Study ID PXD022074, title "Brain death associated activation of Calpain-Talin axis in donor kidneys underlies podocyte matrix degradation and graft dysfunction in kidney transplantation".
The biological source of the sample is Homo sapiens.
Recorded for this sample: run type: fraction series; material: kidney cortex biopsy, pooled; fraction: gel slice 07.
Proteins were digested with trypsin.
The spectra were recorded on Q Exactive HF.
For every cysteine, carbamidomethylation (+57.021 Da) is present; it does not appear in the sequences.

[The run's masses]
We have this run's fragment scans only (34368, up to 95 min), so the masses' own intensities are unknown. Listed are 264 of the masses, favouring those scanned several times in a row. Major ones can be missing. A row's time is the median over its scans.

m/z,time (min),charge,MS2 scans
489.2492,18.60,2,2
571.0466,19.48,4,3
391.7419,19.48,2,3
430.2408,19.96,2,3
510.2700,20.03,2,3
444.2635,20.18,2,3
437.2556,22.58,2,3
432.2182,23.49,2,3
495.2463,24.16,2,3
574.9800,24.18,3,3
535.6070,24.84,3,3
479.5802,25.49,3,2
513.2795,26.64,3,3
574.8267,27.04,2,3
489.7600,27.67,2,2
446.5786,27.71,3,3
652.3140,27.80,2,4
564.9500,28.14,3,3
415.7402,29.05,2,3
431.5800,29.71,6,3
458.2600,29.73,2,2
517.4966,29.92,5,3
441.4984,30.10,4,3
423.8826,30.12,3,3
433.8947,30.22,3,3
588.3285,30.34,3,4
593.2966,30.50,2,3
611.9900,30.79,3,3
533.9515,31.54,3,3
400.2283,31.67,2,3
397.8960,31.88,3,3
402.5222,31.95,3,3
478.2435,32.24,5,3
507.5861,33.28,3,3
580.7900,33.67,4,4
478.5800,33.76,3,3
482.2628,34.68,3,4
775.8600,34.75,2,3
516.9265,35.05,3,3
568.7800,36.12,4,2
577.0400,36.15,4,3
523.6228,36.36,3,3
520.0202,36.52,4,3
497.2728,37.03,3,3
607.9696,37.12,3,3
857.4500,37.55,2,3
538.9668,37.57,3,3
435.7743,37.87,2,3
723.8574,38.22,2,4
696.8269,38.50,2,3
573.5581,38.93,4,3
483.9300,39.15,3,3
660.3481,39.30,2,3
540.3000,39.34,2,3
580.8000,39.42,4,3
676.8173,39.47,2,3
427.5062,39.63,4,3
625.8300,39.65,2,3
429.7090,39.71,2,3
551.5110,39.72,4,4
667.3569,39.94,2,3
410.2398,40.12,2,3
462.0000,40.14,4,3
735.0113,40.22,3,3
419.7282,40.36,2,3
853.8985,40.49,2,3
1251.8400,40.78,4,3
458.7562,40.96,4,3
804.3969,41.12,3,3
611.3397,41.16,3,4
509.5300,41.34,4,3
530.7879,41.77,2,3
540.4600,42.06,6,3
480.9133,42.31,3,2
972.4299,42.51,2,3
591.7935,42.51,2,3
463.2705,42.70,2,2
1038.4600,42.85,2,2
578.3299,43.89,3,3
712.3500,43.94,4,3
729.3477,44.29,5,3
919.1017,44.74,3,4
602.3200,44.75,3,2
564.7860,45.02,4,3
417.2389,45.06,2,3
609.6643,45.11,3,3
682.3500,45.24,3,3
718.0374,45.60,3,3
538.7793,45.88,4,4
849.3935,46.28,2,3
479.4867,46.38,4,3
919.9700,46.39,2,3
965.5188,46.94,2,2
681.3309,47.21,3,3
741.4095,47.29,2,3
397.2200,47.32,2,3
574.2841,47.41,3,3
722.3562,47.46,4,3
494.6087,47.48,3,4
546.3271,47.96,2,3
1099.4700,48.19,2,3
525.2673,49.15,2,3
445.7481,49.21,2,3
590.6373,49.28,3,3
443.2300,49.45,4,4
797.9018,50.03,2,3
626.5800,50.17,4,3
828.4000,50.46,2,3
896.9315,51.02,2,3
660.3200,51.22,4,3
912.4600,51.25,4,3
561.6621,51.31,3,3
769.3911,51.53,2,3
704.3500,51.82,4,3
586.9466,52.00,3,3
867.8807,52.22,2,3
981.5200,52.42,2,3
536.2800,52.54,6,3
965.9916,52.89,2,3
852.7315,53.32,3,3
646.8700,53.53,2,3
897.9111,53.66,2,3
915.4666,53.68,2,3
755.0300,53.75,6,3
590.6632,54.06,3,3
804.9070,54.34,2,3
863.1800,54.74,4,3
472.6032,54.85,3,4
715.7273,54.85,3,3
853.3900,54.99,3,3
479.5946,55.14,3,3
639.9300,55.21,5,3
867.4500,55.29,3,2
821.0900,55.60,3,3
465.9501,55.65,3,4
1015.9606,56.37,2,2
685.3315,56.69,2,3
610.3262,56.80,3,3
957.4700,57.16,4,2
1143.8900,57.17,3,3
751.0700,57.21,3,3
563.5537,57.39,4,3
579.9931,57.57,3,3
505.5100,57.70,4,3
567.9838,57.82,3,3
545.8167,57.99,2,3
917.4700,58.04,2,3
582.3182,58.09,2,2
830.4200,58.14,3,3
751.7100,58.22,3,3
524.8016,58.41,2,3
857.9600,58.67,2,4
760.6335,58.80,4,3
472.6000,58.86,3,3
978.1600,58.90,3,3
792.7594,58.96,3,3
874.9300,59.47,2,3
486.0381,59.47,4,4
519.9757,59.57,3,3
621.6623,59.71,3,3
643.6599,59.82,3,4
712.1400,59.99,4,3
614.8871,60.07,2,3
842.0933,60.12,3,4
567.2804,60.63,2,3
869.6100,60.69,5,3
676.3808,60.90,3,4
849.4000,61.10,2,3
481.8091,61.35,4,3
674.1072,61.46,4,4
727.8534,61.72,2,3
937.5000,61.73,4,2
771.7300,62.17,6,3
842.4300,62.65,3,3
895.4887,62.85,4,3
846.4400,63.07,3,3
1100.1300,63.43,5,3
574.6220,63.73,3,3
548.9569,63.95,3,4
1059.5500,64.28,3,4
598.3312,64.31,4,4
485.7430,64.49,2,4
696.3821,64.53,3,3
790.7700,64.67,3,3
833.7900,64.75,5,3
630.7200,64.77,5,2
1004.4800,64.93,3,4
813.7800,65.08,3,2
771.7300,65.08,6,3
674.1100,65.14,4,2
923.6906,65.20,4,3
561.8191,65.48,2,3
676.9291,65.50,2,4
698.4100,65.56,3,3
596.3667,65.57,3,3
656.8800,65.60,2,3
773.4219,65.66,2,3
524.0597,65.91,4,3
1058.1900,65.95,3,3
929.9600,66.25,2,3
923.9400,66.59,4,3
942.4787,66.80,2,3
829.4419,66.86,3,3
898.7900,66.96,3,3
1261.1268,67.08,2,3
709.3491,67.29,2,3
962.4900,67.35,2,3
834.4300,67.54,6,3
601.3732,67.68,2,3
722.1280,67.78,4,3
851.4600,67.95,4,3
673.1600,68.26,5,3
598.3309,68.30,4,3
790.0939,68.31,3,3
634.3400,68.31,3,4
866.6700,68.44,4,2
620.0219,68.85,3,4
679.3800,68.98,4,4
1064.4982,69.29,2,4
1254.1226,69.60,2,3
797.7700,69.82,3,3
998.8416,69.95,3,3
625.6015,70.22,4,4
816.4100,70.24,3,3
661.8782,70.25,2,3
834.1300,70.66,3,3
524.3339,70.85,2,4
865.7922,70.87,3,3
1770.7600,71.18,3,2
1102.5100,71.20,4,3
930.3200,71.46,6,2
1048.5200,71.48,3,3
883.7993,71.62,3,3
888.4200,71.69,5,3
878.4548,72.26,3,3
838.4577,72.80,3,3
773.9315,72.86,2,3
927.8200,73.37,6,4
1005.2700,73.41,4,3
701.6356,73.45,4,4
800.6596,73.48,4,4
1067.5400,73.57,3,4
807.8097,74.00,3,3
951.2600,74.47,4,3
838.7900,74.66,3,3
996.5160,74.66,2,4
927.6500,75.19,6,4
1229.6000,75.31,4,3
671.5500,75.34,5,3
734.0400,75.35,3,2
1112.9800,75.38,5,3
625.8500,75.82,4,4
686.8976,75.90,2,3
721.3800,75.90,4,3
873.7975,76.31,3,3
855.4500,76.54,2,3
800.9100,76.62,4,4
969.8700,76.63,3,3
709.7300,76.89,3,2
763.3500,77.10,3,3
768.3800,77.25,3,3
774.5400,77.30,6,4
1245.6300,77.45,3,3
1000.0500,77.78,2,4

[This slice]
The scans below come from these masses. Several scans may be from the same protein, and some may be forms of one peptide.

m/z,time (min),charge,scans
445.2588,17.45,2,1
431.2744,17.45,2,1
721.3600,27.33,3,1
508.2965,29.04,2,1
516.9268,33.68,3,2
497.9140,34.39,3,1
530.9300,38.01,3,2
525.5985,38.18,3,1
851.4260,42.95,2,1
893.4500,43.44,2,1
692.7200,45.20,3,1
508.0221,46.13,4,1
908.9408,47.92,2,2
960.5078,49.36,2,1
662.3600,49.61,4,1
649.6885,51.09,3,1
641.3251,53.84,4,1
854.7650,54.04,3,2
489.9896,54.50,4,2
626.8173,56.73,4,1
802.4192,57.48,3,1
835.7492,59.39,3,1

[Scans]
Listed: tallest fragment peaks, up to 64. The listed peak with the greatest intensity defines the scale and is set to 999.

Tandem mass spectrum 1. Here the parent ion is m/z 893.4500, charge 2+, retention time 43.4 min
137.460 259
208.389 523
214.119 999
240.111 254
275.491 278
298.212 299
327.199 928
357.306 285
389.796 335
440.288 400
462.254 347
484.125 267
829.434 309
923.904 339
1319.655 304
Candidate sequences:
1. AAALLLQNDNNADVESK [fairly confident, 90%]
Protein: Ankyrin-3 (ANK3, Q12955)
Interpreted peaks: 462.254 y4, 214.119 b3, 327.199 b4, 440.288 b5, 298.212 int(ALL)

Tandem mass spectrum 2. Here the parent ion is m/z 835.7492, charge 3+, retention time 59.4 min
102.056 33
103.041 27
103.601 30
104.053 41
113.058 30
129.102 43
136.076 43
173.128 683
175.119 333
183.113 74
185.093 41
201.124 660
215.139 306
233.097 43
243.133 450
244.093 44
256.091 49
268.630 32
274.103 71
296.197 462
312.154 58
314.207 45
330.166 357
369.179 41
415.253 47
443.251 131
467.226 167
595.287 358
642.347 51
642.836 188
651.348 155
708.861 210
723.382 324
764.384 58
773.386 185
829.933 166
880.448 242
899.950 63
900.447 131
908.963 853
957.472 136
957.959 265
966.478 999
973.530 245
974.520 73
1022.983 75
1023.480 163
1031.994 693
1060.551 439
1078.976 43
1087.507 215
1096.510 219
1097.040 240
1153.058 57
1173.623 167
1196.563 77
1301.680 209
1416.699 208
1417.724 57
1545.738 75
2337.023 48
Candidate sequences:
1. ISIEMN[+0.9840]GTLEDQLSHLKQYER [confident, 99%]
Protein: Alpha-actinin-4 (ACTN4, O43707)
Interpreted peaks: 175.119 y1, 467.226 y3, 595.287 y4, 723.382 y5, 973.530 y7, 1060.551 y8, 1173.623 y9, 1301.680 y10, 651.348 y10 2+, 1416.699 y11, 708.861 y11 2+, 1545.738 y12, 773.386 y12 2+, 829.933 y13 2+, 880.448 y14 2+, 908.963 y15 2+, 966.478 y16 2+, 1031.994 y17 2+, 1096.510 y18 2+, 1153.058 y19 2+, 1196.563 y20 2+, 201.124 b2, 314.207 b3, 443.251 b4, 642.347 y10-H2O 2+, 642.836 y10-NH3 2+, 764.384 y12-H2O 2+, 899.950 y15-H2O 2+, 900.447 y15-NH3 2+, 957.472 y16-H2O 2+, 957.959 y16-NH3 2+, 1022.983 y17-H2O 2+, 1023.480 y17-NH3 2+, 1087.507 y18-H2O 2+, 183.113 b2-H2O, 296.197 b3-H2O, 173.128 a2, 415.253 a4, 215.139 int(TL), 243.133 int(IE), 244.093 int(DQ), 256.091 int(N[+0.9840]GT-H2O), 274.103 int(N[+0.9840]GT), 312.154 int(SIE-H2O), 330.166 int(SIE), 102.056 immonium E, 104.053 immonium M, 136.076 immonium Y

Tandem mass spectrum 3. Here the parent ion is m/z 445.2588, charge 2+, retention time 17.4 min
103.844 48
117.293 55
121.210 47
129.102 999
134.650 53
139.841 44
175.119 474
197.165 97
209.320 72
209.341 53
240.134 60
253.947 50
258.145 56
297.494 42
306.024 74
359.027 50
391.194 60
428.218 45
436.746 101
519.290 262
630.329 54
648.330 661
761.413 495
Candidate sequences:
1. KIEKTDR [confident, 99%]
Protein: a variant or close relative of Ankyrin-3 (ANK3, Q12955)
Interpreted peaks: 175.119 y1, 391.194 y3, 519.290 y4, 648.330 y5, 761.413 y6, 436.746 precursor-NH3 2+, 240.134 int(EK-H2O), 258.145 int(EK)

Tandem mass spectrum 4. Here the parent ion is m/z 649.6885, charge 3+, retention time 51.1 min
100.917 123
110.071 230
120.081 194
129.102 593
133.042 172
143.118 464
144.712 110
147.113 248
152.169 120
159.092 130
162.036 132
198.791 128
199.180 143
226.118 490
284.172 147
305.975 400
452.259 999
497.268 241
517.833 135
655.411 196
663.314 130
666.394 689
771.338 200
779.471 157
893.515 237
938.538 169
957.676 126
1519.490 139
Candidate sequences:
1. GLPQTAVCNLNITLPAHK [fairly confident, 90%]
Protein: Ankyrin-3 (ANK3, Q12955)
Interpreted peaks: 147.113 y1, 284.172 y2, 452.259 y4, 666.394 y6, 779.471 y7, 893.515 y8, 497.268 b5, 129.102 y1-H2O, 143.118 a2, 226.118 int(PQ), 110.071 immonium H, 133.042 immonium C(cam)

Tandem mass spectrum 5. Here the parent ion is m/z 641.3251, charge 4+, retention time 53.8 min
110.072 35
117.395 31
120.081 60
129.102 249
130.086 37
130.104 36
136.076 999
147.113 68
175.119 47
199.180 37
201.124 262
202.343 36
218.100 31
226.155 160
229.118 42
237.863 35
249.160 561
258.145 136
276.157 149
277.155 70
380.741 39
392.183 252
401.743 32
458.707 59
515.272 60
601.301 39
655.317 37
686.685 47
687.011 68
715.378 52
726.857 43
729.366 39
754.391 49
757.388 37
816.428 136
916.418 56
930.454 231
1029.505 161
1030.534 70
Candidate sequences:
1. YLDIPKM[+15.9949]LDAEDIVNTARPDEK [fairly confident, 90%]
Protein: Alpha-actinin-4 (ACTN4, O43707)
Interpreted peaks: 147.113 y1, 276.157 y2, 715.378 y6, 816.428 y7, 930.454 y8, 515.272 y9 2+, 729.366 y13 2+, 1029.505 y18 2+, 686.685 y18 3+, 277.155 b2, 392.183 b3, 129.102 y1-H2O, 130.086 y1-NH3, 258.145 y2-H2O, 249.160 a2, 201.124 int(LD-CO), 226.155 int(PK), 229.118 int(LD), 601.301 int(PKM[+15.9949]LD), 136.076 immonium Y, 130.104 y1-H2O 13C

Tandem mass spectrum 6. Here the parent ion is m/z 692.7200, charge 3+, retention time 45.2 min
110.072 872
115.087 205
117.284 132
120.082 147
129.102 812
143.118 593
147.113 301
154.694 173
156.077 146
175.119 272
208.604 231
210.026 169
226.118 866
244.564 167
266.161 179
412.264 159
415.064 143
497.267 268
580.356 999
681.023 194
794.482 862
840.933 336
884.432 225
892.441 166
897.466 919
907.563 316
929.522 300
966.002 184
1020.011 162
Candidate sequences:
1. GLPQTAVCNLNITLPAHKK at M+1 [leaning, 75%]
2. GLPQTAVCN[+0.9840]LNITLPAHKK [doubtful, 5%]
3. another sequence or form [doubtful, 20%]
Either deamidation, or the instrument picked a heavier isotope.
Protein: Ankyrin-3 (ANK3, Q12955)
Interpreted peaks under the best match: 147.113 y1, 412.264 y3, 580.356 y5, 794.482 y7, 907.563 y8, 497.267 b5, 129.102 y1-H2O, 892.441 b17-NH3 2+, 143.118 a2, 226.118 int(PQ), 266.161 int(HK), 110.072 immonium H

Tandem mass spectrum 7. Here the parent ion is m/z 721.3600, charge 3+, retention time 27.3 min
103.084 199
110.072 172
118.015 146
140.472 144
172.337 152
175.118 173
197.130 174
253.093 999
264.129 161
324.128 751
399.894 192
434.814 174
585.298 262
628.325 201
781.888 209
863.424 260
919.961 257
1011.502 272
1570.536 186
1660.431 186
Candidate sequences:
1. DHALLEEQSKQQSNEHLR [fairly confident, 90%]
Protein: Alpha-actinin-4 (ACTN4, O43707)
Interpreted peaks: 175.118 y1, 1011.502 y8, 863.424 y14 2+, 919.961 y15 2+, 253.093 b2, 324.128 b3, 110.072 immonium H

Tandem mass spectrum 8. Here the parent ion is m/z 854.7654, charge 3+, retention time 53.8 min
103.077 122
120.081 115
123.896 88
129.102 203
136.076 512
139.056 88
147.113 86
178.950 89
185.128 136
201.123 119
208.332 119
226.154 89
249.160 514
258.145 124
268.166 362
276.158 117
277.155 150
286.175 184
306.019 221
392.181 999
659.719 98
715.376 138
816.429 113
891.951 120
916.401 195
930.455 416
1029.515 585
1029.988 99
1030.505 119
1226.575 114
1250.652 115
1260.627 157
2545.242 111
Same neutral mass as scan 5, in a different charge state and at about the same time. Recurring here: scan 5's b2, b3, y1, y2, y6, y7 and y8.
Candidate sequences:
1. YLDIPKM[+15.9949]LDAEDIVNTARPDEK [fairly confident, 90%]
Protein: Alpha-actinin-4 (ACTN4, O43707)
Interpreted peaks: 147.113 y1, 276.158 y2, 715.376 y6, 816.429 y7, 930.455 y8, 1029.515 y9, 277.155 b2, 392.181 b3, 129.102 y1-H2O, 258.145 y2-H2O, 249.160 a2, 226.154 int(PK), 136.076 immonium Y

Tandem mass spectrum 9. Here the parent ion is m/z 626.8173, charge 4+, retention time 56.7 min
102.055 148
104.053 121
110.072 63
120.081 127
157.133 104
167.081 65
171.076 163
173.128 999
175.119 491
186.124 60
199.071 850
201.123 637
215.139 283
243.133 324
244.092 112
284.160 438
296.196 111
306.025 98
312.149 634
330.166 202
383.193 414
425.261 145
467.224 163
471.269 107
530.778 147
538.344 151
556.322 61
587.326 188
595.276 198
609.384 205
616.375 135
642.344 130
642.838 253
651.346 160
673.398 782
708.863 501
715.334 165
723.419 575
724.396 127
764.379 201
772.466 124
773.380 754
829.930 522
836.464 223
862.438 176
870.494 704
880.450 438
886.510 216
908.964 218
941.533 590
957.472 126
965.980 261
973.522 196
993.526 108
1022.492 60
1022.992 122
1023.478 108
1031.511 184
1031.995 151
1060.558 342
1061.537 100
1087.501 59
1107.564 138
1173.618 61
Compared with scan 2, this peptide measures about 0.99 Da lighter. Recurring here: scan 2's y8, y9, y10 2+, y11 2+, y12 2+, y13 2+, y14 2+ and y15 2+. Shifted by that mass, divided by the ion's charge: that scan's y16 2+ to 965.980, y17 2+ to 1031.511.
Candidate sequences:
1. ISIEMNGTLEDQLSHLKQYER [confident, 99%]
Protein: Alpha-actinin-4 (ACTN4, O43707)
Interpreted peaks: 175.119 y1, 467.224 y3, 595.276 y4, 836.464 y6, 973.522 y7, 1060.558 y8, 530.778 y8 2+, 1173.618 y9, 587.326 y9 2+, 651.346 y10 2+, 708.863 y11 2+, 773.380 y12 2+, 829.930 y13 2+, 880.450 y14 2+, 908.964 y15 2+, 965.980 y16 2+, 1031.511 y17 2+, 201.123 b2, 642.344 y10-H2O 2+, 642.838 y10-NH3 2+, 764.379 y12-H2O 2+, 957.472 y16-NH3 2+, 1022.492 y17-H2O 2+, 1022.992 y17-NH3 2+, 1087.501 y18-NH3 2+, 296.196 b3-H2O, 173.128 a2, 215.139 int(TL), 243.133 int(IE), 244.092 int(DQ), 330.166 int(SIE), 102.055 immonium E, 104.053 immonium M, 110.072 immonium H

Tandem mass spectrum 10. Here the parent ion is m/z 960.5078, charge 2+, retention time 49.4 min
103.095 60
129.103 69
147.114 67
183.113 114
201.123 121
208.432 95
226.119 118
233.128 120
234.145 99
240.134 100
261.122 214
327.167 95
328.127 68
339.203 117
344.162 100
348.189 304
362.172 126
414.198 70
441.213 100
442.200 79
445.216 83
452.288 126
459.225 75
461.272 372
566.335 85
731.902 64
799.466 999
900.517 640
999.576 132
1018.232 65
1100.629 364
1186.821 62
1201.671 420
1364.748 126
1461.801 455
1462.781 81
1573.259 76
Candidate sequences:
1. LSGSNPYTTVTPQIINSK [confident, 99%]
Protein: Alpha-actinin-4 (ACTN4, O43707)
Interpreted peaks: 147.114 y1, 234.145 y2, 348.189 y3, 461.272 y4, 799.466 y7, 900.517 y8, 999.576 y9, 1100.629 y10, 1201.671 y11, 1364.748 y12, 1461.801 y13, 201.123 b2, 459.225 b5, 129.103 y1-H2O, 183.113 b2-H2O, 240.134 b3-H2O, 327.167 b4-H2O, 441.213 b5-H2O, 442.200 b5-NH3, 226.119 int(PQ), 233.128 int(PY-CO), 261.122 int(PY), 339.203 int(PQI), 344.162 int(PYT-H2O), 362.172 int(PYT), 452.288 int(PQII)

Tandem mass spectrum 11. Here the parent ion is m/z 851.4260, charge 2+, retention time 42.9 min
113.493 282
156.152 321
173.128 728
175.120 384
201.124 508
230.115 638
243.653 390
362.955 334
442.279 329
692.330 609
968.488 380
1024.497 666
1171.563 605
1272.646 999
Candidate sequences:
1. SLTQTFGDDKYSLAR [fairly confident, 90%]
Protein: DIS3-like exonuclease 2 (DIS3L2, Q8IYB7)
Interpreted peaks: 175.120 y1, 1024.497 y9, 1171.563 y10, 1272.646 y11, 201.124 b2, 692.330 y12-NH3 2+, 173.128 a2, 230.115 int(TQ)

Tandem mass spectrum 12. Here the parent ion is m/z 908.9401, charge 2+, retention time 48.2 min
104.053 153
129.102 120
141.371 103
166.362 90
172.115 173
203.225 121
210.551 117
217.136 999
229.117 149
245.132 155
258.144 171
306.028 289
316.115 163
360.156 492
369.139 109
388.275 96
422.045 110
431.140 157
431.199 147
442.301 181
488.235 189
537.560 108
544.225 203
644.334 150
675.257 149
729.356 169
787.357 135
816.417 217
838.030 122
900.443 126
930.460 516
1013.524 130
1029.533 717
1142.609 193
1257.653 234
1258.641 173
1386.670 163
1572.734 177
Compared with scan 5, this peptide measures about 745.41 Da lighter. Recurring here: scan 5's y7, y8 and y13 2+.
Candidate sequences:
1. MLDAEDIVNTARPDEK [confident, 99%]
Protein: Alpha-actinin-4 (ACTN4, O43707)
Interpreted peaks: 488.235 y4, 644.334 y5, 816.417 y7, 930.460 y8, 1029.533 y9, 1142.609 y10, 1257.653 y11, 1386.670 y12, 729.356 y13 2+, 1572.734 y14, 245.132 b2, 360.156 b3, 431.199 b4, 675.257 b6, 129.102 y1-H2O, 258.144 y2-H2O, 217.136 a2, 900.443 precursor-NH3 2+, 229.117 int(LD), 316.115 int(DAE), 431.140 int(DAED), 104.053 immonium M

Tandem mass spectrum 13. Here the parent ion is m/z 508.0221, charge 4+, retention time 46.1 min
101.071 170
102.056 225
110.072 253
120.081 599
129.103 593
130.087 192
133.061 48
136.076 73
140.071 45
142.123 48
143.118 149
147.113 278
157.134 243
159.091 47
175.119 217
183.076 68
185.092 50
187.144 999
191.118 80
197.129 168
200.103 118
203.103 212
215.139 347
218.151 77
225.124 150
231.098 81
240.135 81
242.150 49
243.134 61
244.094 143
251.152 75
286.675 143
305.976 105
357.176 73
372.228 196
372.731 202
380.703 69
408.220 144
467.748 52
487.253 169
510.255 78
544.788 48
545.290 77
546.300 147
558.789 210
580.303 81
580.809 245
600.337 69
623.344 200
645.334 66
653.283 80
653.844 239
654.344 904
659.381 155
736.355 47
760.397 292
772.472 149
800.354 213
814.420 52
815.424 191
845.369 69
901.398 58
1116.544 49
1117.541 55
Candidate sequences:
1. TEKQLEAIDQLHLEYAK [confident, 99%]
Protein: Alpha-actinin-4 (ACTN4, O43707)
Interpreted peaks: 147.113 y1, 218.151 y2, 510.255 y4, 623.344 y5, 760.397 y6, 380.703 y6 2+, 558.789 y9 2+, 231.098 b2, 487.253 b4, 600.337 b5, 129.103 y1-H2O, 130.087 y1-NH3, 203.103 a2, 357.176 int(IDQ), 101.071 immonium Q, 102.056 immonium E, 110.072 immonium H, 136.076 immonium Y

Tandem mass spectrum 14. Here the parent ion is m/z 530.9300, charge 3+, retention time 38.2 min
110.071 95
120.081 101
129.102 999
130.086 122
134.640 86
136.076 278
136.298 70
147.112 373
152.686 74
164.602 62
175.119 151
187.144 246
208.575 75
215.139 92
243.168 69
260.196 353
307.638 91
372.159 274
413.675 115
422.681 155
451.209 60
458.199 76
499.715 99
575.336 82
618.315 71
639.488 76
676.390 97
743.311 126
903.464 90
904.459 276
Candidate sequences:
1. [+42.0106]-HRDYETATLSDIK [fairly confident, 85%]
2. another sequence or form [doubtful, 15%]
Protein: Alpha-actinin-4 (ACTN4, O43707)
Interpreted peaks: 147.112 y1, 260.196 y2, 575.336 y5, 676.390 y6, 451.209 b3, 307.638 b4 2+, 743.311 b5, 372.159 b5 2+, 422.681 b6 2+, 458.199 b7 2+, 129.102 y1-H2O, 130.086 y1-NH3, 243.168 y2-NH3, 413.675 b6-H2O 2+, 499.715 b8-H2O 2+, 187.144 int(TL-CO), 215.139 int(TL), 110.071 immonium H, 136.076 immonium Y

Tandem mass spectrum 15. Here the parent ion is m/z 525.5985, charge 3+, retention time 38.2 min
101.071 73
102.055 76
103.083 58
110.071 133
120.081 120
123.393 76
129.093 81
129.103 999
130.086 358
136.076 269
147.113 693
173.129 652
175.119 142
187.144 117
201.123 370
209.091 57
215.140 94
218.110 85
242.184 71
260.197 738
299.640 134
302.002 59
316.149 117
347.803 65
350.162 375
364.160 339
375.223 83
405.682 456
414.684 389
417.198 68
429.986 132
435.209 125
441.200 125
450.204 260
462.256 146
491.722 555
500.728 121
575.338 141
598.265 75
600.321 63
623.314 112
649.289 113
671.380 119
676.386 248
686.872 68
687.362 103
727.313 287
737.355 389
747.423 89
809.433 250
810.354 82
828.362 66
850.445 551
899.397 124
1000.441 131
Compared with scan 14, this peptide measures about 15.99 Da lighter. The peaks in common include that scan's y1, y2, y5 and y6. Shifted by that mass, divided by the ion's charge: scan 14's b3 to 435.209, b4 2+ to 299.640, b5 to 727.313, b5 2+ to 364.160, b6 2+ to 414.684.
Candidate sequences:
1. [+26.0157]-HRDYETATLSDIK [leaning, 75%]
2. another sequence or form [doubtful, 25%]
Protein: Alpha-actinin-4 (ACTN4, O43707), if the peptide is right
Interpreted peaks: 147.113 y1, 260.197 y2, 375.223 y3, 462.256 y4, 575.338 y5, 676.386 y6, 747.423 y7, 435.209 b3, 218.110 b3 2+, 598.265 b4, 299.640 b4 2+, 727.313 b5, 364.160 b5 2+, 828.362 b6, 414.684 b6 2+, 899.397 b7, 450.204 b7 2+, 1000.441 b8, 500.728 b8 2+, 129.103 y1-H2O, 130.086 y1-NH3, 242.184 y2-H2O, 417.198 b3-H2O, 810.354 b6-H2O, 405.682 b6-H2O 2+, 441.200 b7-H2O 2+, 491.722 b8-H2O 2+, 649.289 b11-H2O 2+, 173.129 int(LS-CO), 187.144 int(TL-CO), 201.123 int(LS), 215.140 int(TL), 316.149 int(LSD), 102.055 immonium E, 110.071 immonium H, 136.076 immonium Y

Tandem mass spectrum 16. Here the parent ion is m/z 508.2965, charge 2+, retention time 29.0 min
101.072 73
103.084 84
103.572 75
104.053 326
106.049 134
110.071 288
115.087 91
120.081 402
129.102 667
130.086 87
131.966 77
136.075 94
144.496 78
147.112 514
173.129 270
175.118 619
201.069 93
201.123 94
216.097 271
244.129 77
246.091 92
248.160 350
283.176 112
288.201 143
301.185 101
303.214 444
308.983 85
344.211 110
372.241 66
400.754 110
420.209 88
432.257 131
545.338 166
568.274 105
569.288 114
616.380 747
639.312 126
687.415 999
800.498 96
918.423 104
Candidate sequences:
1. AGSLAALEKR [confident, 99%]
Protein: Smoothelin (SMTN, P53814)
Interpreted peaks: 175.118 y1, 303.214 y2, 432.257 y3, 545.338 y4, 616.380 y5, 687.415 y6, 344.211 y6 2+, 800.498 y7, 400.754 y7 2+, 216.097 b3, 101.072 a2, 173.129 int(SL-CO), 201.123 int(SL)

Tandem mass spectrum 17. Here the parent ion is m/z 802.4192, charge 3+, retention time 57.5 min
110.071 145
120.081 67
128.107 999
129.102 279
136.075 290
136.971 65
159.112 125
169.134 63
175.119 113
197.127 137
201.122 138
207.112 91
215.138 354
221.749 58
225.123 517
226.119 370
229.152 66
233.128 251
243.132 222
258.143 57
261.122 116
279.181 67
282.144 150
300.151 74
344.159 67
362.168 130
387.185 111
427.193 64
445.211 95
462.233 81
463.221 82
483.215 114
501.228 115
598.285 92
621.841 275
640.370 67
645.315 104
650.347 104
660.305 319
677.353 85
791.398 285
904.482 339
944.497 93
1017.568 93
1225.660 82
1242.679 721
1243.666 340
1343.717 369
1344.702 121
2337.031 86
Candidate sequences:
1. [+42.0106]-LSGSNPYTTVTPQIINSKWEK [fairly confident, 90%]
Protein: Alpha-actinin-4 (ACTN4, O43707)
Interpreted peaks: 462.233 y3, 677.353 y5, 791.398 y6, 904.482 y7, 1017.568 y8, 1242.679 y10, 621.841 y10 2+, 1343.717 y11, 243.132 b2, 300.151 b3, 387.185 b4, 501.228 b5, 598.285 b6, 129.102 y1-H2O, 258.143 y2-H2O, 445.211 y3-NH3, 1225.660 y10-NH3, 944.497 y16-NH3 2+, 225.123 b2-H2O, 282.144 b3-H2O, 483.215 b5-H2O, 128.107 a1, 215.138 a2, 201.122 int(TV), 226.119 int(PQ), 233.128 int(PY-CO), 261.122 int(PY), 344.159 int(PYT-H2O), 362.168 int(PYT), 136.075 immonium Y

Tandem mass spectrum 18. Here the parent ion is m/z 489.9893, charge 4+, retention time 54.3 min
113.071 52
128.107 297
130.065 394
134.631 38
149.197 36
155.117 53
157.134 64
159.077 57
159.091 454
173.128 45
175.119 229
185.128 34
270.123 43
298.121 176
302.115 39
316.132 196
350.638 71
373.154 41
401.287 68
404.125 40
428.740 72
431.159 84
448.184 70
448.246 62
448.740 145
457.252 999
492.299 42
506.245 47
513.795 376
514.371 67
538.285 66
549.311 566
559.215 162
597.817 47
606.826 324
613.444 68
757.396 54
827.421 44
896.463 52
Candidate sequences:
1. [+42.0106]-ICDQWDALGSLTHSRR [fairly confident, 90%]
Protein: Alpha-actinin-4 (ACTN4, O43707)
Interpreted peaks: 175.119 y1, 428.740 y7 2+, 457.252 y8 2+, 513.795 y9 2+, 549.311 y10 2+, 606.826 y11 2+, 316.132 b2, 431.159 b3, 559.215 b4, 538.285 y4-NH3, 896.463 y8-NH3, 448.246 y8-H2O 2+, 448.740 y8-NH3 2+, 597.817 y11-H2O 2+, 298.121 b2-H2O, 128.107 a1, 157.134 int(AL-CO), 185.128 int(AL), 302.115 int(WD), 404.125 int(CDQ), 159.091 immonium W

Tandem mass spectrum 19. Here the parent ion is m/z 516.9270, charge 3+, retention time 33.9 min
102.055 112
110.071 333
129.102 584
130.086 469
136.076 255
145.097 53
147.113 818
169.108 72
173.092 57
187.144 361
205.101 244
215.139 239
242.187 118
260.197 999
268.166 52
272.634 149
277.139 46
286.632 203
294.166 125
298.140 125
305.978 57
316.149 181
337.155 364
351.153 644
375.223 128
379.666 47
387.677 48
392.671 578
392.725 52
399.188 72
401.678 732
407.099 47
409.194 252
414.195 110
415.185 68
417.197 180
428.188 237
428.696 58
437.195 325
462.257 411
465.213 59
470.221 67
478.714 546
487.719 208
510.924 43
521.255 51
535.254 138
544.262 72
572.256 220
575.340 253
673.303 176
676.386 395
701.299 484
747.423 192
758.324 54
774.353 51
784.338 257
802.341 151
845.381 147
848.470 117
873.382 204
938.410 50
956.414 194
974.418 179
Compared with scan 14, this peptide measures about 42.01 Da lighter. The peaks in common include that scan's y1, y2, y5 and y6. Shifted by that mass, divided by the ion's charge: scan 14's b3 to 409.194, b4 2+ to 286.632, b5 to 701.299, b5 2+ to 351.153, b6 2+ to 401.678.
Candidate sequences:
1. HRDYETATLSDIK [confident, 99%]
Protein: Alpha-actinin-4 (ACTN4, O43707)
Interpreted peaks: 147.113 y1, 260.197 y2, 375.223 y3, 462.257 y4, 575.340 y5, 676.386 y6, 747.423 y7, 848.470 y8, 294.166 b2, 409.194 b3, 205.101 b3 2+, 572.256 b4, 286.632 b4 2+, 701.299 b5, 351.153 b5 2+, 802.341 b6, 401.678 b6 2+, 873.382 b7, 437.195 b7 2+, 487.719 b8 2+, 544.262 b9 2+, 129.102 y1-H2O, 130.086 y1-NH3, 242.187 y2-H2O, 277.139 b2-NH3, 784.338 b6-H2O, 392.671 b6-H2O 2+, 428.188 b7-H2O 2+, 956.414 b8-H2O, 478.714 b8-H2O 2+, 535.254 b9-H2O 2+, 673.303 a5, 774.353 a6, 510.924 precursor-H2O 3+, 145.097 int(TA-CO), 173.092 int(TA), 187.144 int(TL-CO), 215.139 int(TL), 298.140 int(LSD-H2O), 316.149 int(LSD), 417.197 int(TLSD), 102.055 immonium E, 110.071 immonium H, 136.076 immonium Y

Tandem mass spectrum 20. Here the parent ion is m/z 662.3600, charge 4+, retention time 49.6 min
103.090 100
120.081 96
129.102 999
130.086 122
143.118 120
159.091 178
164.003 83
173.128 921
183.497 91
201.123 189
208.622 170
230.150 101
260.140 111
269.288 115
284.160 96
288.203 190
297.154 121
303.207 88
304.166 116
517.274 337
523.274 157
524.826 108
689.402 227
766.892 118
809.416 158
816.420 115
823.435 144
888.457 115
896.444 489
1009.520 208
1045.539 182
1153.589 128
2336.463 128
Candidate sequences:
1. SLEETSKLIIEETKPCVPVSMKK [fairly confident, 90%]
Protein: Ankyrin-3 (ANK3, Q12955)
Interpreted peaks: 689.402 y6, 1045.539 y9, 523.274 y9 2+, 766.892 y13 2+, 823.435 y14 2+, 201.123 b2, 888.457 b8, 129.102 y1-H2O, 130.086 y1-NH3, 173.128 a2, 284.160 int(PVS)

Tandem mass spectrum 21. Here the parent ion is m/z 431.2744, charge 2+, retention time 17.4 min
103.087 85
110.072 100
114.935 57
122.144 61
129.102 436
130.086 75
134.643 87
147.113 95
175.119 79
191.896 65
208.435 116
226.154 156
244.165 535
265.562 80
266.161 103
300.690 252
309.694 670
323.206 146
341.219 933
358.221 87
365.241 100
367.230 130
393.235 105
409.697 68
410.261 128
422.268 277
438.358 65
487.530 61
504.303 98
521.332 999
Candidate sequences:
1. RVHKPPK [fairly confident, 95%]
Protein: Alpha-actinin-4 (ACTN4, O43707)
Interpreted peaks: 147.113 y1, 244.165 y2, 341.219 y3, 393.235 b3, 521.332 b4, 309.694 b5 2+, 358.221 b6 2+, 129.102 y1-H2O, 130.086 y1-NH3, 226.154 y2-H2O, 323.206 y3-H2O, 504.303 b4-NH3, 300.690 b5-H2O 2+, 365.241 a3, 422.268 precursor-H2O 2+, 266.161 int(HK), 110.072 immonium H

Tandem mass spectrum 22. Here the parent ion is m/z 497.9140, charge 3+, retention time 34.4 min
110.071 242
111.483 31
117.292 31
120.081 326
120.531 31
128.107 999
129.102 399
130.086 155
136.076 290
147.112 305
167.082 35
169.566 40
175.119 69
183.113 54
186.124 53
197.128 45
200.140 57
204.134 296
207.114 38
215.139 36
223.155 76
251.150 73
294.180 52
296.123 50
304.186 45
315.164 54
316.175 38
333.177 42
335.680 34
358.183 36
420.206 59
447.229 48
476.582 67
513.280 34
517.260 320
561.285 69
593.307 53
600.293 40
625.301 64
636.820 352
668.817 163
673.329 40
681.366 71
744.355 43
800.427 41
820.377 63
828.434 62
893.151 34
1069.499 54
Candidate sequences:
1. [+42.0106]-ISNRPAFM[+15.9949]PSEGK [tentative, 45%]
2. [+42.0106]-LSNRPAFM[+15.9949]PSEGK [tentative, 45%]
The sequence fits with Ile and with Leu.
Protein: Alpha-actinin-4 (ACTN4, O43707) (or a close relative)
Interpreted peaks under the best match: 147.112 y1, 204.134 y2, 333.177 y3, 420.206 y4, 517.260 y5, 625.301 y11 2+, 668.817 y12 2+, 513.280 b4, 681.366 b6, 828.434 b7, 129.102 y1-H2O, 130.086 y1-NH3, 186.124 y2-H2O, 315.164 y3-H2O, 600.293 y6-CH4SO, 636.820 y12-CH4SO 2+, 593.307 b5-NH3, 128.107 a1, 215.139 a2, 476.582 precursor-CH4SO 3+, 358.183 int(SNR), 120.081 immonium F

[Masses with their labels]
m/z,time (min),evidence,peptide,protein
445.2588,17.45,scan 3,KIEKTDR,a variant or close relative of ANK3
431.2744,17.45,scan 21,RVHKPPK,ACTN4
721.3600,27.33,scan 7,DHALLEEQSKQQSNEHLR,ACTN4
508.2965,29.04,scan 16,AGSLAALEKR,SMTN
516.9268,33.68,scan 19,HRDYETATLSDIK,ACTN4
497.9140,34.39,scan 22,[+42.0106]-ISNRPAFM[+15.9949]PSEGK (I or L uncertain),ACTN4 (or a close relative)
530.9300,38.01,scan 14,[+42.0106]-HRDYETATLSDIK,ACTN4
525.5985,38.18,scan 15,[+26.0157]-HRDYETATLSDIK (uncertain),"ACTN4, if the peptide is right"
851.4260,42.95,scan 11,SLTQTFGDDKYSLAR,DIS3L2
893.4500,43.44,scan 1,AAALLLQNDNNADVESK,ANK3
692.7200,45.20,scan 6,GLPQTAVCNLNITLPAHKK at M+1 (uncertain),ANK3
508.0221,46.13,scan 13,TEKQLEAIDQLHLEYAK,ACTN4
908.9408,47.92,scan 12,MLDAEDIVNTARPDEK,ACTN4
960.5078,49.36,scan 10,LSGSNPYTTVTPQIINSK,ACTN4
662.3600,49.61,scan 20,SLEETSKLIIEETKPCVPVSMKK,ANK3
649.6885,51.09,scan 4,GLPQTAVCNLNITLPAHK,ANK3
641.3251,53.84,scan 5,YLDIPKM[+15.9949]LDAEDIVNTARPDEK,ACTN4
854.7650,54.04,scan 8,YLDIPKM[+15.9949]LDAEDIVNTARPDEK,ACTN4
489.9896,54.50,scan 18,[+42.0106]-ICDQWDALGSLTHSRR,ACTN4
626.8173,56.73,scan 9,ISIEMNGTLEDQLSHLKQYER,ACTN4
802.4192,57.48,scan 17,[+42.0106]-LSGSNPYTTVTPQIINSKWEK,ACTN4
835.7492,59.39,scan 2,ISIEMN[+0.9840]GTLEDQLSHLKQYER,ACTN4

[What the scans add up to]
- Scans 1, 3, 4, 6 and 20: 5 peptides of Ankyrin-3 (ANK3, Q12955) or of its close relatives.
- Scans 2, 5, 7, 8, 9, 10, 12, 13, 14, 17, 18, 19, 21 and 22: 11 peptides of Alpha-actinin-4 (ACTN4, O43707). These scans cover residues 234-255, 340-346, 366-378, 438-450, 498-513, 519-535, 605-625, 634-651 and 675-695 of its 911 residues. 1 of the peptides could also come from a close relative. Scan 15 may belong here too.